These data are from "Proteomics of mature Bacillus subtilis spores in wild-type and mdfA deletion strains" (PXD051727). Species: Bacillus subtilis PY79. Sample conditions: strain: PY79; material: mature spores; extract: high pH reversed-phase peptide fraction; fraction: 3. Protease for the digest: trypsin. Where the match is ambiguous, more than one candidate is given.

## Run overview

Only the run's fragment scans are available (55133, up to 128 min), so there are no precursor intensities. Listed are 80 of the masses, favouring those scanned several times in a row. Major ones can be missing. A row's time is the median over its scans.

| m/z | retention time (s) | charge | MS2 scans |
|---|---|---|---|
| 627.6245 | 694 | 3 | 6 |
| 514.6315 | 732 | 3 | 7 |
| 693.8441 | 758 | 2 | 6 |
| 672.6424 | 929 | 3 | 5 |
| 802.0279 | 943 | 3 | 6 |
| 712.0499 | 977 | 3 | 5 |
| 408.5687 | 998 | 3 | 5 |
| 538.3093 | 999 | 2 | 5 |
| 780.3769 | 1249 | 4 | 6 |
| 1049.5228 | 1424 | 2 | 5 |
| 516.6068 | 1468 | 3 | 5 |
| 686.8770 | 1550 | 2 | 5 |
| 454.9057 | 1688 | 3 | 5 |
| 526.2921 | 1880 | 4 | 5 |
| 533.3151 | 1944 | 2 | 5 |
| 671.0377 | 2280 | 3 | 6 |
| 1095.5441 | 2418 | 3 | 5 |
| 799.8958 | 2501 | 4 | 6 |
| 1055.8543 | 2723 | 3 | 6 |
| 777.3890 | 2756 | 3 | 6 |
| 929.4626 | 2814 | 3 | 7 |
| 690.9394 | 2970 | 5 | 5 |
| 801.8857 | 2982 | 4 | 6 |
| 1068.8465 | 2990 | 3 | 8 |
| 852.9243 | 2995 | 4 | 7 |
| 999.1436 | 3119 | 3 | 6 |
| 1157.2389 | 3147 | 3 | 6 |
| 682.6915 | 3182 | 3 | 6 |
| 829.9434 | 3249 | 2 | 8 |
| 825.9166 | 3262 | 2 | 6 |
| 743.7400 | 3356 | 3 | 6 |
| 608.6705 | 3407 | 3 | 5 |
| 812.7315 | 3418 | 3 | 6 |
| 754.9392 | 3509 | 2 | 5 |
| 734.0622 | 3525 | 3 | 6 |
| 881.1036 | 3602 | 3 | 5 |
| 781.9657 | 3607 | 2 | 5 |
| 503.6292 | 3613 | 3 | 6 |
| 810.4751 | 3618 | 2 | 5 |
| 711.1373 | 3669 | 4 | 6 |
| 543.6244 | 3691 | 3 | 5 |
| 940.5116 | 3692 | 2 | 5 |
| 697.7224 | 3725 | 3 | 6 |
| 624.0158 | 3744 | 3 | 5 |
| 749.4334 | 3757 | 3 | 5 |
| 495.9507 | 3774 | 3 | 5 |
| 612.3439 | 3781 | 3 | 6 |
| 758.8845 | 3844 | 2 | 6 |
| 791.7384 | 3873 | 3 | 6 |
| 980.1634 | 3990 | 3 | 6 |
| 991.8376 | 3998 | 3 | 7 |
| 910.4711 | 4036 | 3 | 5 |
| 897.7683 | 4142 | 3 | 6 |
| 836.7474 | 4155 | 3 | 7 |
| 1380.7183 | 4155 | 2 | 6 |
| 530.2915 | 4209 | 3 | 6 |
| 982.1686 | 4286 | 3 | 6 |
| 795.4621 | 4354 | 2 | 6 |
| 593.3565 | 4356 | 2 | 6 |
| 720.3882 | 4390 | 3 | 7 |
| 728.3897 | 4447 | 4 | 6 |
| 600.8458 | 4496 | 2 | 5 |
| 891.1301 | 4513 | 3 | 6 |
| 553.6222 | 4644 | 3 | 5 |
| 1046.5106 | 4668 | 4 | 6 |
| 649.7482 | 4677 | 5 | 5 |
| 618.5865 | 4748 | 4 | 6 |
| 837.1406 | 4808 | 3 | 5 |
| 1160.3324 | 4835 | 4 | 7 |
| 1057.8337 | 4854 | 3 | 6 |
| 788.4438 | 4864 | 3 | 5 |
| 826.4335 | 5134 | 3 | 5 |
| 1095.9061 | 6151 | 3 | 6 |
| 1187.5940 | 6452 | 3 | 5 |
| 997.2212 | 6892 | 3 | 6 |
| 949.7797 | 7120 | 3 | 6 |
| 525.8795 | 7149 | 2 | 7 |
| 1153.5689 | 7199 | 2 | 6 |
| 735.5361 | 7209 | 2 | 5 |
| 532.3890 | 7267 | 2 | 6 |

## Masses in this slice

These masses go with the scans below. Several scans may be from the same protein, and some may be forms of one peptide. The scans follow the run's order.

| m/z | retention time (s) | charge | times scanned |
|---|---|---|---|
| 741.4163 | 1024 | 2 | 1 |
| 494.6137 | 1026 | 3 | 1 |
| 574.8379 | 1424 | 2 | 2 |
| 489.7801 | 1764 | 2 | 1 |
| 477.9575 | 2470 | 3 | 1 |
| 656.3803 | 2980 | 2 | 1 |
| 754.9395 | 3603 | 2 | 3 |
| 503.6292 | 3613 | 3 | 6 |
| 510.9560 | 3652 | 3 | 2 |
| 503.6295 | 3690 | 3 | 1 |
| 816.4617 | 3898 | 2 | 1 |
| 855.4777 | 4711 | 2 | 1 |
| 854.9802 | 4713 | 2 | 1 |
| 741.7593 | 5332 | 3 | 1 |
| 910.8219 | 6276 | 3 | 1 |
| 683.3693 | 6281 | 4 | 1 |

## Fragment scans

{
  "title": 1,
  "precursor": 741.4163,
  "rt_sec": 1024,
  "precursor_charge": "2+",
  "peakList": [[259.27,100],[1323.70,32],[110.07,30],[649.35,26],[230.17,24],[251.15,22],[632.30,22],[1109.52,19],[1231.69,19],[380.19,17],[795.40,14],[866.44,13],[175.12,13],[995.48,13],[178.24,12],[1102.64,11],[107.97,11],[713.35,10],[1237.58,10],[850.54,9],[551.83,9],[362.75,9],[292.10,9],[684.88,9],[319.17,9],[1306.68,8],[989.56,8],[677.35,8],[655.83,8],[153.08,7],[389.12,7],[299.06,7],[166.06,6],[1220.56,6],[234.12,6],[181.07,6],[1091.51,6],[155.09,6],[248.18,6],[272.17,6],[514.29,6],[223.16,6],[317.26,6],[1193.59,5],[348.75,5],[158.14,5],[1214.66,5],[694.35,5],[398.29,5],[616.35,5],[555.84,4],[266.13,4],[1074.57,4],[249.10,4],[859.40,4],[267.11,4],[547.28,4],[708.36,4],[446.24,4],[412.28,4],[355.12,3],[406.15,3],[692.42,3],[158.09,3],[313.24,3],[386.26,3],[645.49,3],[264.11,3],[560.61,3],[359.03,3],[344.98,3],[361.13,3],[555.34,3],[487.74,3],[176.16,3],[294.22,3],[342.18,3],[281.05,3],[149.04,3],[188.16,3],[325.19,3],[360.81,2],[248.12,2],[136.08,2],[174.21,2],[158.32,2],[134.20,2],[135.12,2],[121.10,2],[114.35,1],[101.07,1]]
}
Proposed sequence: LHELK(tmt)PSEGSR, 99%
From: Large ribosomal subunit protein uL15 (rplO, P19946)
Peak labels:
ion	m/z
y1	175.12
y3	319.17
y6	632.30
y7	989.56
y8	1102.64
y8^2	551.83
y9	1231.69
y9^2	616.35
y10^2	684.88
b2	251.15
b3	380.19
b5	850.54
y1-NH3	158.09
y9-NH3	1214.66
a2	223.16
imm. H	110.07
intact tag	230.17

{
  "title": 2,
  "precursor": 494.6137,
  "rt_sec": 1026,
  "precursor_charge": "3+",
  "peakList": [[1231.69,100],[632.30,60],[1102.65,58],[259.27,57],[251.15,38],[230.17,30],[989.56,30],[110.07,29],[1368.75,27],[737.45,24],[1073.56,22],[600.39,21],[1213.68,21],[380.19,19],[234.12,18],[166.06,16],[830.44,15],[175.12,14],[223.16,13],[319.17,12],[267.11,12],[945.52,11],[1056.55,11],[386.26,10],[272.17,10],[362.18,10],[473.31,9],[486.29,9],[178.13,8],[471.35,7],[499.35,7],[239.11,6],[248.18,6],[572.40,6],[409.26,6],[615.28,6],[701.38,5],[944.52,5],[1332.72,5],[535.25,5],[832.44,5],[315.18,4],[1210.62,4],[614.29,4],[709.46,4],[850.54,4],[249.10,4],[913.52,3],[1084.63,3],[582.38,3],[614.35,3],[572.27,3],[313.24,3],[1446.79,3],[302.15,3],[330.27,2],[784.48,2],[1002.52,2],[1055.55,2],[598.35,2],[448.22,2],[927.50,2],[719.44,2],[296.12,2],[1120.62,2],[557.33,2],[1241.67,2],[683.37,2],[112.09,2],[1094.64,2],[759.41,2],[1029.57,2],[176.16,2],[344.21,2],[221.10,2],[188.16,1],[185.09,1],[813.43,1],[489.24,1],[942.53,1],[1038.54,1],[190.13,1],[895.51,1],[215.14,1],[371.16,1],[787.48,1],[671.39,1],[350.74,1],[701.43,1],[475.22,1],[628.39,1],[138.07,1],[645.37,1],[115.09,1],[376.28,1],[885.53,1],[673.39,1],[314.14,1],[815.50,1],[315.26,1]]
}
Same neutral mass as scan 1, at another charge and at about the same time. Recurring here: that scan's b3, b5, y1, y3, y6, y7, y8 and y9.
Proposed sequence: LHELK(tmt)PSEGSR, 99%
From: Large ribosomal subunit protein uL15 (rplO, P19946)
Peak labels:
ion	m/z
y1	175.12
y3	319.17
y4	448.22
y5	535.25
y6	632.30
y7	989.56
y8	1102.65
y9	1231.69
y10	1368.75
b2	251.15
b3	380.19
b5	850.54
y3-NH3	302.15
y6-H2O	614.29
y6-NH3	615.28
y8-H2O	1084.63
y9-H2O	1213.68
b3-H2O	362.18
a2	223.16
PS internal	185.09
HE-CO internal	239.11
HE-H2O internal	249.10
HE internal	267.11
PSE-H2O internal	296.12
PSE internal	314.14
PSEG internal	371.16
LK(tmt) internal	471.35
ELK(tmt)-H2O internal	582.38
ELK(tmt) internal	600.39
K(tmt)PSE internal	671.39
HELK(tmt) internal	737.45
imm. H	110.07
imm. R-NH3	112.09
intact tag	230.17

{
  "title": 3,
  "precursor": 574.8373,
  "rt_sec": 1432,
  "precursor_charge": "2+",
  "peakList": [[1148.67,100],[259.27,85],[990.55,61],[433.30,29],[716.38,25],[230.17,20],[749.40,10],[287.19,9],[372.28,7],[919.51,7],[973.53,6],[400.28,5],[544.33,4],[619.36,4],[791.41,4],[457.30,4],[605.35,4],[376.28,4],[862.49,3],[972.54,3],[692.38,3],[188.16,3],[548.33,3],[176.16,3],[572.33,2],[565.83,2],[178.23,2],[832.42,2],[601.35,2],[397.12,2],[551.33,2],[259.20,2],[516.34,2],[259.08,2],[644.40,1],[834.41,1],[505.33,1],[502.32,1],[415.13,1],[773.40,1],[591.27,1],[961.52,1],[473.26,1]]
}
Proposed sequence: (tmt)-GIGSGN(deam)GK(tmt), 99%
From: Large ribosomal subunit protein uL15 (rplO, P19946)
Peak labels:
ion	m/z
y1	376.28
y2	433.30
y3	548.33
y4	605.35
y5	692.38
y6	749.40
y7	862.49
b1	287.19
b2	400.28
b3	457.30
b4	544.33
b5	601.35
b6	716.38
b7	773.40
a1	259.20
a2	372.28
a4	516.34
precursor-H2O^2	565.83
precursor	1148.67
intact tag	230.17

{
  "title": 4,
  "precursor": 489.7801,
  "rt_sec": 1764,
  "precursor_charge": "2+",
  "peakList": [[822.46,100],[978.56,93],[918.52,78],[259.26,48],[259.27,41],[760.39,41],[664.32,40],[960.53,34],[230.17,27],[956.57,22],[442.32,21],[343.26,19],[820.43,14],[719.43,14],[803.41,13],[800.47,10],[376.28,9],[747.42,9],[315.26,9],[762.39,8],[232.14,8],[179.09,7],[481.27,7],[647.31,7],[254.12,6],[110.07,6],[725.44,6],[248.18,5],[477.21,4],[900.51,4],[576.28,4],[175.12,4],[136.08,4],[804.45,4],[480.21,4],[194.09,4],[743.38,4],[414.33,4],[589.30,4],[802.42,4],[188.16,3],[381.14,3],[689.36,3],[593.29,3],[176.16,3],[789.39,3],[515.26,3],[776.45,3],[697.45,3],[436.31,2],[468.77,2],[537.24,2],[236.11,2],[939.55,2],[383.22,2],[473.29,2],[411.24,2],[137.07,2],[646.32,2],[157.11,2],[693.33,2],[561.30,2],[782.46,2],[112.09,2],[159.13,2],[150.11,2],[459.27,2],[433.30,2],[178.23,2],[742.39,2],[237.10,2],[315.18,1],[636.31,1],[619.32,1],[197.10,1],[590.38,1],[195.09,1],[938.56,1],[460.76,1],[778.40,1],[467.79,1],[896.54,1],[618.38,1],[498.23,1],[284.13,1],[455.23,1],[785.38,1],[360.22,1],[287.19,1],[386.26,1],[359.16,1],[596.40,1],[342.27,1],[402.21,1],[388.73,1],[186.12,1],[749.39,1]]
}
Proposed sequence: (tmt)-LVPGEGR with a sodium ion in place of a proton (+21.982 Da) (unlocalised), 40%
From: Small ribosomal subunit protein uS9 (rpsI, P21470), if the peptide is right
Peak labels:
ion	m/z
y1	175.12
y2	232.14
y5	537.24
y6	636.31
b1	343.26
b2	442.32
b4	596.40
b5	747.42
b6	804.45
y1-H2O	157.11
a1	315.26
a2	414.33
a5	719.43
a6	776.45
precursor-NH3^2	481.27
precursor	978.56
imm. R-NH3	112.09
intact tag	230.17

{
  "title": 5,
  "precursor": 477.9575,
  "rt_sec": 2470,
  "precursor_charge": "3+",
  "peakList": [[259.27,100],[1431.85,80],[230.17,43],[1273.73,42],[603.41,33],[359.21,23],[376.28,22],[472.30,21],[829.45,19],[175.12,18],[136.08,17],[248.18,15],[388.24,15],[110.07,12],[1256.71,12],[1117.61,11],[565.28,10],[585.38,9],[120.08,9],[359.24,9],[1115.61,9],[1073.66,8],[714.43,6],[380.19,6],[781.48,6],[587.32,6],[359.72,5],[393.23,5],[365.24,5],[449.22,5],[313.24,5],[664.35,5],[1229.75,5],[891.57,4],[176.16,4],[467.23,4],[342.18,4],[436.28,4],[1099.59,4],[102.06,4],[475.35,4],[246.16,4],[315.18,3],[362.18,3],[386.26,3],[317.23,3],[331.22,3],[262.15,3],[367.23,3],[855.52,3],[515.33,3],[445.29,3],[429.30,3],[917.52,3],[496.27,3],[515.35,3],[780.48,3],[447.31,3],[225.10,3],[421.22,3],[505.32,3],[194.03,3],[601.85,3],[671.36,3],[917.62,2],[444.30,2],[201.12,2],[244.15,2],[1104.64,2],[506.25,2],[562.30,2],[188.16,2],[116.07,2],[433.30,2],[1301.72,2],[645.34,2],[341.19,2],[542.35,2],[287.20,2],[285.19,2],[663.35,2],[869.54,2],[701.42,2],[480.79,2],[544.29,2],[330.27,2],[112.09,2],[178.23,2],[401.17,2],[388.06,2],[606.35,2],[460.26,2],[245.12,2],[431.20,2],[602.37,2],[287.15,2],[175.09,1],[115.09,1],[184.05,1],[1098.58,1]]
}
Proposed sequence: (tmt)-ELLEDAK(tmt)R, 99%
From: 6-phospho-5-dehydro-2-deoxy-D-gluconate aldolase (iolJ, P42420)
Peak labels:
ion	m/z
y1	175.12
y3	603.41
y4^2	359.72
y6^2	480.79
y7	1073.66
b2	472.30
b3	585.38
b4	714.43
b5	829.45
y2-NH3	515.35
y4-NH3	701.42
a1	331.22
a2	444.30
imm. E	102.06
imm. R-NH3	112.09
intact tag	230.17

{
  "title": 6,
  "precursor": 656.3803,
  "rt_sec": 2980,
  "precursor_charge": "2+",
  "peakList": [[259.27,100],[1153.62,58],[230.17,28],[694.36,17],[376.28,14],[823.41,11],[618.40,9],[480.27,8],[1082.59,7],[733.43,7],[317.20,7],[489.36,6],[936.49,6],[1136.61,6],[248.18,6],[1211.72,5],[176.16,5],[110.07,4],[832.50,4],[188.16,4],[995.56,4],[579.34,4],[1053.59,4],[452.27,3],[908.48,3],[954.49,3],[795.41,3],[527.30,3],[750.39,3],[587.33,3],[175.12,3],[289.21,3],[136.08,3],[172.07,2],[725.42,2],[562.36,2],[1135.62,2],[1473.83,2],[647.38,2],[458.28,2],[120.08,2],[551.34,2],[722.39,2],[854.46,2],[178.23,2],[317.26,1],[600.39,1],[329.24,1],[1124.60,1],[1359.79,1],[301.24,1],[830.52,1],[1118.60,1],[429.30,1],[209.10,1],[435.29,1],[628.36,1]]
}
Proposed sequence: (tmt)-SYVEEVK(tmt), 70%
From: Peptide synthetase (O69146), if the peptide is right
Peak labels:
ion	m/z
y1	376.28
y4	733.43
y5	832.50
y6	995.56
b1	317.20
b2	480.27
b3	579.34
b6	936.49
a1	289.21
a2	452.27
a3	551.34
precursor-H2O^2	647.38
imm. Y	136.08
intact tag	230.17

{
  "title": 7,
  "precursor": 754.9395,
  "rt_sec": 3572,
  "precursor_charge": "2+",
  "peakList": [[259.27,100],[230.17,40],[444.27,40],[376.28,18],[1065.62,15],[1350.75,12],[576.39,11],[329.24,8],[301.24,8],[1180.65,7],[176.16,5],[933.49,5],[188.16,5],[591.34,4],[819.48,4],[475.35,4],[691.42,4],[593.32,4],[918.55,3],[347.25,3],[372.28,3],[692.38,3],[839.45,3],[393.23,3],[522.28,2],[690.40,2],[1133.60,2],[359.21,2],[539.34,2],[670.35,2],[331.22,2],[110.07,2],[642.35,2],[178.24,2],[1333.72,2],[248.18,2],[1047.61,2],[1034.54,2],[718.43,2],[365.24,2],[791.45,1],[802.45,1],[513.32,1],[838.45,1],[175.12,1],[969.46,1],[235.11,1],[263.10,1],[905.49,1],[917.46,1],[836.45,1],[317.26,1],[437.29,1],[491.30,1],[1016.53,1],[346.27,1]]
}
Proposed sequence: (tmt)-EYAVVNLDK(tmt), 90%
From: Large ribosomal subunit protein uL15 (rplO, P19946)
Peak labels:
ion	m/z
y1	376.28
y2	491.30
y4	718.43
b1	359.21
b2	522.28
b3	593.32
b4	692.38
b5	791.45
b6	905.49
b8	1133.60
a1	331.22
intact tag	230.17

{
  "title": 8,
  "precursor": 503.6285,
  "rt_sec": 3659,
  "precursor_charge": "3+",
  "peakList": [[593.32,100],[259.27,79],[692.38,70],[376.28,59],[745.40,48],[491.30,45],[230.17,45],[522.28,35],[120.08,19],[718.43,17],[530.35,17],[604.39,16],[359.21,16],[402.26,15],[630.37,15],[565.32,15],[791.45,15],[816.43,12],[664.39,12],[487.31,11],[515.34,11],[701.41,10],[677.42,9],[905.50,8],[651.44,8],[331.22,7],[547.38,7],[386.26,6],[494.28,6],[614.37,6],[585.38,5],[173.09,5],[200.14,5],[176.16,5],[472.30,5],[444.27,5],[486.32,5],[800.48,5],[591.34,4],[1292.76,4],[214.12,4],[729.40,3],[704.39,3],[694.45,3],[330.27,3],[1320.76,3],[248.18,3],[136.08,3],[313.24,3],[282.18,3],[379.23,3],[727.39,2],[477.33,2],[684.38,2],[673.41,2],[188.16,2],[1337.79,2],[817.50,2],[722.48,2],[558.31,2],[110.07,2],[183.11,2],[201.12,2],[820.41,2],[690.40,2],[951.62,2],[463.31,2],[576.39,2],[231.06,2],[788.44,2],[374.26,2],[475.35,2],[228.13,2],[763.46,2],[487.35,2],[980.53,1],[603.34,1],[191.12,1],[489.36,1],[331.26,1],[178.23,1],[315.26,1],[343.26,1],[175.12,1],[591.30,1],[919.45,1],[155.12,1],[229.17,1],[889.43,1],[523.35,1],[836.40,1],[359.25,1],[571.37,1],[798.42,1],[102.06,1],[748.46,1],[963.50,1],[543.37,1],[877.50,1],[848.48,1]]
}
The same neutral mass as scan 7, in a different charge state. Recurring here: scan 7's b2, b3, b4, b5, b6, y1, y2 and y4.
Proposed sequence: (tmt)-EYAVVNLDK(tmt), 99%
From: Large ribosomal subunit protein uL15 (rplO, P19946)
Peak labels:
ion	m/z
y1	376.28
y2	491.30
y3	604.39
y4	718.43
y5	817.50
b1	359.21
b2	522.28
b3	593.32
b4	692.38
b5	791.45
b6	905.50
y1-NH3	359.25
y4-NH3	701.41
y5-NH3	800.48
a1	331.22
a2	494.28
a3	565.32
a4	664.39
a5	763.46
a6	877.50
NL-CO internal	200.14
VN internal	214.12
NL internal	228.13
imm. E	102.06
imm. Y	136.08
intact tag	230.17

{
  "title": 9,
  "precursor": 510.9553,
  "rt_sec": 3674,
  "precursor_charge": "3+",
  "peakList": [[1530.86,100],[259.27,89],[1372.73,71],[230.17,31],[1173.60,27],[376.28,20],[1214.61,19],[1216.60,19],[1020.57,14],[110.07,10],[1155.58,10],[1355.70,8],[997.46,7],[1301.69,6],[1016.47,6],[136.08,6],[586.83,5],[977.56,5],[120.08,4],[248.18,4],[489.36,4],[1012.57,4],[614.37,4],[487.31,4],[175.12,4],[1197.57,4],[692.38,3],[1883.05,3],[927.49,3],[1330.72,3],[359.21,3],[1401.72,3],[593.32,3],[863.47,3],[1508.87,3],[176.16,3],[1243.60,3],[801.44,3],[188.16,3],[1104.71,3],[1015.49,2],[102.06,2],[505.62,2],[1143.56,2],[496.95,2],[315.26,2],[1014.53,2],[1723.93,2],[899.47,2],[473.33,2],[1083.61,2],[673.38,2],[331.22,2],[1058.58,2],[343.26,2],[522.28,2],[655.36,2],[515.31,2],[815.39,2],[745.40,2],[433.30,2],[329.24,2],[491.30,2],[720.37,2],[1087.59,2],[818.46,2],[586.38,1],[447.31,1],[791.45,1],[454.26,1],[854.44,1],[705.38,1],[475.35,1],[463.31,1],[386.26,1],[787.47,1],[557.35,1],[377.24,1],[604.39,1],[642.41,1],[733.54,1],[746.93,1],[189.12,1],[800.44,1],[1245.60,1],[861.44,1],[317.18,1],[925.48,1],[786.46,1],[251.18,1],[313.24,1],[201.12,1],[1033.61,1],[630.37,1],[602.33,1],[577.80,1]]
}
Proposed sequence: unassigned

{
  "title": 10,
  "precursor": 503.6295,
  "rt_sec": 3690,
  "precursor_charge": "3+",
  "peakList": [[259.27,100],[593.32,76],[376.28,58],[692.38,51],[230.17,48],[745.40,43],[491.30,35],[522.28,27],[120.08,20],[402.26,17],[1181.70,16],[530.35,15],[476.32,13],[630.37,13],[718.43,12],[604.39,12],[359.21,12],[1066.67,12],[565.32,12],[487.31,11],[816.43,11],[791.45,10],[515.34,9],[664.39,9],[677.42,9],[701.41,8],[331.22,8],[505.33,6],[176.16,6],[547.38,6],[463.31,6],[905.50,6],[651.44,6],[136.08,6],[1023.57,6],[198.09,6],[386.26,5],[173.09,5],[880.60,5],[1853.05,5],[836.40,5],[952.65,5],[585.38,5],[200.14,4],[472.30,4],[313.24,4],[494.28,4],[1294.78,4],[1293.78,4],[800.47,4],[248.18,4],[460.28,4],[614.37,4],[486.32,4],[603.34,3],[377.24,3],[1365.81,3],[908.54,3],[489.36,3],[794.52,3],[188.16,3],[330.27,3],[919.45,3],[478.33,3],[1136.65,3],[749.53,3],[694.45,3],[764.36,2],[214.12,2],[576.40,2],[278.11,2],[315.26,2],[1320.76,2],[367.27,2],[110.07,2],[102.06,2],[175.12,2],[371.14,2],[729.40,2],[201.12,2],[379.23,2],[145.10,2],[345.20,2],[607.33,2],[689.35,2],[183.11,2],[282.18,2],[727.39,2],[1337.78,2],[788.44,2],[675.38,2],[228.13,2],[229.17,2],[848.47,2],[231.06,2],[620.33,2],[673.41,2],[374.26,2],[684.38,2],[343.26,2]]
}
The same neutral mass as scan 7, at another charge, but 2 min later. The peaks in common include scan 7's b2, b3, b4, b5, b6, y1, y2 and y4.
Proposed sequence: (tmt)-EYAVVNLDK(tmt), 99%
From: Large ribosomal subunit protein uL15 (rplO, P19946)
Peak labels:
ion	m/z
y1	376.28
y2	491.30
y3	604.39
y4	718.43
b1	359.21
b2	522.28
b3	593.32
b4	692.38
b5	791.45
b6	905.50
y4-NH3	701.41
y5-NH3	800.47
a1	331.22
a2	494.28
a3	565.32
a4	664.39
imm. E	102.06
imm. Y	136.08
intact tag	230.17

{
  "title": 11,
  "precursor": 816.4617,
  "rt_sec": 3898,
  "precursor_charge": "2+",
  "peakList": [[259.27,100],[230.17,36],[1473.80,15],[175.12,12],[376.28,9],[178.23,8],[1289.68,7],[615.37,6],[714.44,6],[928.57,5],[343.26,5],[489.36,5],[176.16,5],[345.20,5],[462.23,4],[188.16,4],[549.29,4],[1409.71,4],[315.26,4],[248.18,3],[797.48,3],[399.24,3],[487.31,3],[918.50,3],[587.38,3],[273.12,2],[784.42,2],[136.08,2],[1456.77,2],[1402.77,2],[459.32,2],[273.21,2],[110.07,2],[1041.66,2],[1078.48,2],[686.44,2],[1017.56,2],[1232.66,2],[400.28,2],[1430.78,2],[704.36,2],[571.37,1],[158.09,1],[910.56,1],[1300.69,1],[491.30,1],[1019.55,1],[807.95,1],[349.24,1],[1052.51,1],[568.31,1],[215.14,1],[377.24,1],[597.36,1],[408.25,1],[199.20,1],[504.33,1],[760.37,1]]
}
Proposed sequence: (tmt)-LGSQVTIIETADR, 99%
From: Dihydrolipoyl dehydrogenase (acoL, O34324)
Peak labels:
ion	m/z
y1	175.12
y4	462.23
y6	704.36
y8	918.50
y9	1017.56
y11	1232.66
y12	1289.68
b1	343.26
b2	400.28
b3	487.31
b4	615.37
b5	714.44
b7	928.57
b8	1041.66
y1-NH3	158.09
y2-NH3	273.12
b4-H2O	597.36
b6-H2O	797.48
b7-H2O	910.56
a1	315.26
a3	459.32
a4	587.38
a5	686.44
precursor-NH3^2	807.95
intact tag	230.17

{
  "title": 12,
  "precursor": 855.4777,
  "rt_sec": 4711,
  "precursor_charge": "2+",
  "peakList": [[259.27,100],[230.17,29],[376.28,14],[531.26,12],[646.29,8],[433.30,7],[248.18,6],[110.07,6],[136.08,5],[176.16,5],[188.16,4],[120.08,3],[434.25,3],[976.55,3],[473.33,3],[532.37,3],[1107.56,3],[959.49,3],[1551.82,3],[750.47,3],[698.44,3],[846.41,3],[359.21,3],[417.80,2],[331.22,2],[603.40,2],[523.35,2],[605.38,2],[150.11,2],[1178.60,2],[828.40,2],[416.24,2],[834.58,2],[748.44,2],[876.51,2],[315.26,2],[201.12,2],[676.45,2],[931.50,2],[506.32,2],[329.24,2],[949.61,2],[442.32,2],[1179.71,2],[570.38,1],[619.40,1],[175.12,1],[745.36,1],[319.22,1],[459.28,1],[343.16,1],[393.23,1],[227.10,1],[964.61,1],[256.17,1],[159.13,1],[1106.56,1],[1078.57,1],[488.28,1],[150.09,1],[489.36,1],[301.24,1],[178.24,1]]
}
Proposed sequence: (tmt)-EQEETFLIGGK(tmt) selected as M+1, 70% / (tmt)-EQEETLFIGGK(tmt) selected as M+1, 10%
Two adjacent residues could be the other way round.
From: Uncharacterized transcriptional regulatory protein YrkP (yrkP, P54443), if the peptide is right
Peak labels (first sequence):
ion	m/z
y1	376.28
y2	433.30
y4	603.40
y7	964.61
b1	359.21
b4	745.36
b5	846.41
b7	1106.56
b5-H2O	828.40
a1	331.22
a2	459.28
a7	1078.57
imm. F	120.08
intact tag	230.17
b7 iso1	1107.56

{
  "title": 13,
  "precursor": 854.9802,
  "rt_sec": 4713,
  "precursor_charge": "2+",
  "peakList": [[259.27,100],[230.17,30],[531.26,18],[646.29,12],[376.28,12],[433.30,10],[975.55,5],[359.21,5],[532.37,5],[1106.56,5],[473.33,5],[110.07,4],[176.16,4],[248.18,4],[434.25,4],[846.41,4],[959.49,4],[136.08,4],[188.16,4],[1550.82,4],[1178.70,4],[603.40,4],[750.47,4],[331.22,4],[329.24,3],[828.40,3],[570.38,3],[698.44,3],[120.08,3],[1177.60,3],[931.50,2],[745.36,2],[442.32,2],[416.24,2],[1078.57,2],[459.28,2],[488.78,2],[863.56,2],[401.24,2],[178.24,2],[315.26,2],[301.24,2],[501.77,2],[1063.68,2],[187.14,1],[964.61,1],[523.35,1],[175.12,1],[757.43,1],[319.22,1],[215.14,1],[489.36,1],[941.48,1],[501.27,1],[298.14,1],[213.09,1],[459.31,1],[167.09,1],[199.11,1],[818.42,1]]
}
Proposed sequence: (tmt)-EQEETLFIGGK(tmt), 65% / (tmt)-EQEETFLIGGK(tmt), 10%
Two adjacent residues could be the other way round.
Peak labels (first sequence):
ion	m/z
y1	376.28
y2	433.30
y4	603.40
y5	750.47
y6	863.56
y7	964.61
b1	359.21
b4	745.36
b5	846.41
b6	959.49
b7	1106.56
b5-H2O	828.40
b6-H2O	941.48
a1	331.22
a2	459.28
a5	818.42
a6	931.50
a7	1078.57
imm. F	120.08
intact tag	230.17

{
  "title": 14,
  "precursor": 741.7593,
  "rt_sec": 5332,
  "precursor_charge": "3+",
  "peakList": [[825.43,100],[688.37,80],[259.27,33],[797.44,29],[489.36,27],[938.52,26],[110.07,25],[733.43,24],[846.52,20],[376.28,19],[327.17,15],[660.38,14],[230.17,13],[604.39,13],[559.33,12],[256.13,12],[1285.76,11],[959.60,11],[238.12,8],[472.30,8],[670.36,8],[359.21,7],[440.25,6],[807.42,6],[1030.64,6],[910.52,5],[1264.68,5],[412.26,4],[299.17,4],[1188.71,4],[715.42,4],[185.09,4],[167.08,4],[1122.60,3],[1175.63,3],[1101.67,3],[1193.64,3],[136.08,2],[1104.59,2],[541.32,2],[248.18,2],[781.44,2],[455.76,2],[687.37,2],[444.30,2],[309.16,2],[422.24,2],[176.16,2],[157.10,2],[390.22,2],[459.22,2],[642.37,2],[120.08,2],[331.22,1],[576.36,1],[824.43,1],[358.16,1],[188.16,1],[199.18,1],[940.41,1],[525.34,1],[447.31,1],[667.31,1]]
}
Proposed sequence: (tmt)-EISEHIPSAALIEDIK(tmt), 99%
From: Small ribosomal subunit protein uS9 (rpsI, P21470)
Peak labels:
ion	m/z
y1	376.28
y2	489.36
y3	604.39
y4	733.43
y5	846.52
y6	959.60
y7	1030.64
y8	1101.67
y9	1188.71
y10	1285.76
b1	359.21
b2	472.30
b3	559.33
b4	688.37
b5	825.43
b6	938.52
b8	1122.60
b9	1193.64
b10	1264.68
y4-H2O	715.42
b3-H2O	541.32
b4-H2O	670.36
b5-H2O	807.42
b8-H2O	1104.59
b9-H2O	1175.63
a1	331.22
a2	444.30
a4	660.38
a5	797.44
a6	910.52
PS-CO internal	157.10
PS-H2O internal	167.08
PS internal	185.09
PSA-H2O internal	238.12
PSA internal	256.13
PSAA internal	327.17
IED internal	358.16
PSAAL internal	440.25
imm. H	110.07
intact tag	230.17

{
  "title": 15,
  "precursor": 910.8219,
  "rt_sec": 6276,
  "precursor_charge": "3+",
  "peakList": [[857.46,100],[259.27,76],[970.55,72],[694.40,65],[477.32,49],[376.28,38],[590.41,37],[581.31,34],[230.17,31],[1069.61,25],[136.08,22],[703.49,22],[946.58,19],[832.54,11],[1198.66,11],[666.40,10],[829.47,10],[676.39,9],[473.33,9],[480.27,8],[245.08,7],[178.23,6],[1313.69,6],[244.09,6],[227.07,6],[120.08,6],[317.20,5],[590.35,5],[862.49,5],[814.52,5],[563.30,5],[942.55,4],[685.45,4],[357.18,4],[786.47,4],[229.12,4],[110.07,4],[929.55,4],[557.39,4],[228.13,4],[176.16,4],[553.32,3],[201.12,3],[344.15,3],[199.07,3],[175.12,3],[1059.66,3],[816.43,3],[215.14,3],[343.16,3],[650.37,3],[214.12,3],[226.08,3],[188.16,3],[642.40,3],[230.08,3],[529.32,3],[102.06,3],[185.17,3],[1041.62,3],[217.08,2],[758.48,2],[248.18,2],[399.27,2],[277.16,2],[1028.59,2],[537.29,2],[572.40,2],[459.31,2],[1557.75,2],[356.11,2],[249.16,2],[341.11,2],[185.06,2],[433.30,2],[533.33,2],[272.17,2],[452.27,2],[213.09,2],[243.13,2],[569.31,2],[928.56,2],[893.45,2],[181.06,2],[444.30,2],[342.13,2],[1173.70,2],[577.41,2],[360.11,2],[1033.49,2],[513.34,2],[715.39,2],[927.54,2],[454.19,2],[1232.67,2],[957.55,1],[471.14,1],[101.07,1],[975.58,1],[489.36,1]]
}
Proposed sequence: (tmt)-SYTIYLVEDEDNLNELLTK(tmt), 99%
From: Transcriptional regulatory protein CssR (cssR, O32192)
Peak labels:
ion	m/z
y1	376.28
y2	477.32
y3	590.41
y4	703.49
y5	832.54
y6	946.58
y7	1059.66
y8	1173.70
b1	317.20
b2	480.27
b3	581.31
b4	694.40
b5	857.46
b6	970.55
b7	1069.61
b8	1198.66
b9	1313.69
b11	1557.75
y2-H2O	459.31
y3-H2O	572.40
y5-H2O	814.52
y6-H2O	928.56
y6-NH3	929.55
b3-H2O	563.30
b4-H2O	676.39
a2	452.27
a3	553.32
a4	666.40
a5	829.47
a6	942.55
a7	1041.62
VE-CO internal	201.12
TI internal	215.14
ED-CO internal	217.08
NE-H2O internal	226.08
ED-H2O internal	227.07
NL internal	228.13
VE internal	229.12
DN internal	230.08
EL internal	243.13
NE internal	244.09
ED internal	245.08
IY-CO internal	249.16
IY internal	277.16
DNL internal	343.16
VED internal	344.15
LNE internal	357.18
DED internal	360.11
imm. E	102.06
imm. Y	136.08
intact tag	230.17

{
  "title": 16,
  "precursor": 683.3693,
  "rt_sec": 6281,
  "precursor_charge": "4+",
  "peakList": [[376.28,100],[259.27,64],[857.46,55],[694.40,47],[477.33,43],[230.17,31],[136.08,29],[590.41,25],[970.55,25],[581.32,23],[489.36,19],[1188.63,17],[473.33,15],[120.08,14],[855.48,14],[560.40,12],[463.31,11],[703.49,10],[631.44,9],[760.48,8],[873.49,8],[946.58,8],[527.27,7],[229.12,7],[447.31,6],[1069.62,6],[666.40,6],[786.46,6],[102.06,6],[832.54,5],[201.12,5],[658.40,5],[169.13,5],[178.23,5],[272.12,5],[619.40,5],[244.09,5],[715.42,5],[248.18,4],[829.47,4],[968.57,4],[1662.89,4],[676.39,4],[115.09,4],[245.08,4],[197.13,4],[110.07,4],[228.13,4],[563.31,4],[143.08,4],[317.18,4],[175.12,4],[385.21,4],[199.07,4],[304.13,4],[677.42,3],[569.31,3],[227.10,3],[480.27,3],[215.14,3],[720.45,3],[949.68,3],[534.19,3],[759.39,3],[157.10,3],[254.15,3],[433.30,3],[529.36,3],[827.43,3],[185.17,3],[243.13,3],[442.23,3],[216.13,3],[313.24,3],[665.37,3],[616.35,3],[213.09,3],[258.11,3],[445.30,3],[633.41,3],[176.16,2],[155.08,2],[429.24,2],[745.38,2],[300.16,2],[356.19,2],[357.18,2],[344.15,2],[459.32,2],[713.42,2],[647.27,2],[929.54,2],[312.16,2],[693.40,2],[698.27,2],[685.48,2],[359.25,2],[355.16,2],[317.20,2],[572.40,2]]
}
Same neutral mass as scan 15, at another charge and at about the same time. Shared peaks include scan 15's b6, b7, y1, y2, y3, y4, y5 and y6.
Proposed sequence: (tmt)-SYTIYLVEDEDNLNELLTK(tmt), 99%
From: Transcriptional regulatory protein CssR (cssR, O32192)
Peak labels:
ion	m/z
y1	376.28
y2	477.33
y3	590.41
y4	703.49
y5	832.54
y6	946.58
b1	317.20
b2	480.27
b3	581.32
b4	694.40
b5	857.46
b6	970.55
b7	1069.62
y1-NH3	359.25
y2-H2O	459.32
y3-H2O	572.40
y4-H2O	685.48
b3-H2O	563.31
b4-H2O	676.39
a4	666.40
a5	829.47
TI-H2O internal	197.13
VE-CO internal	201.12
TI internal	215.14
NL internal	228.13
VE internal	229.12
EL internal	243.13
NE internal	244.09
ED internal	245.08
VED internal	344.15
LNE internal	357.18
imm. E	102.06
imm. Y	136.08
intact tag	230.17

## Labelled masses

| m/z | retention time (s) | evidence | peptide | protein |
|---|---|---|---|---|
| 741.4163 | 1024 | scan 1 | LHELK(tmt)PSEGSR | rplO |
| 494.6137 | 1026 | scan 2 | LHELK(tmt)PSEGSR | rplO |
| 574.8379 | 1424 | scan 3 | (tmt)-GIGSGN(deam)GK(tmt) | rplO |
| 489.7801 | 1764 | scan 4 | (tmt)-LVPGEGR with a sodium ion in place of a proton (+21.982 Da); the site is not settled (only a guess) | rpsI, if the peptide is right |
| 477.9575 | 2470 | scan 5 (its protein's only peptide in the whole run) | (tmt)-ELLEDAK(tmt)R | iolJ (rests on one peptide) |
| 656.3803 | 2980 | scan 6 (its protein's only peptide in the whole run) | (tmt)-SYVEEVK(tmt) (uncertain) | Peptide synthetase (O69146), if the peptide is right (rests on one peptide) |
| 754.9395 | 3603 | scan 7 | (tmt)-EYAVVNLDK(tmt) | rplO |
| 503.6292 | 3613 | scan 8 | (tmt)-EYAVVNLDK(tmt) | rplO |
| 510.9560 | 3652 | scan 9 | no label | - |
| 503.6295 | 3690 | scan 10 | (tmt)-EYAVVNLDK(tmt) | rplO |
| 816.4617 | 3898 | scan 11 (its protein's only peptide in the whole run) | (tmt)-LGSQVTIIETADR | acoL (rests on one peptide) |
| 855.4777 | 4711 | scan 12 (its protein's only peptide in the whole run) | (tmt)-EQEETFLIGGK(tmt) selected as M+1 (uncertain) | yrkP, if the peptide is right (rests on one peptide) |
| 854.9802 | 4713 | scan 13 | (tmt)-EQEETLFIGGK(tmt) (uncertain) | - |
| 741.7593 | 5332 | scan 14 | (tmt)-EISEHIPSAALIEDIK(tmt) | rpsI |
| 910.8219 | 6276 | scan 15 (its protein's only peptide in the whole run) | (tmt)-SYTIYLVEDEDNLNELLTK(tmt) | cssR (rests on one peptide) |
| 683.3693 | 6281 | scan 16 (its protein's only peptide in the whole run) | (tmt)-SYTIYLVEDEDNLNELLTK(tmt) | cssR (rests on one peptide) |

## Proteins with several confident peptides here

- Scans 1, 2, 3, 7, 8 and 10: 3 peptides of Large ribosomal subunit protein uL15 (rplO, P19946). These scans cover residues 3-13, 22-29 and 73-81 of its 146 residues.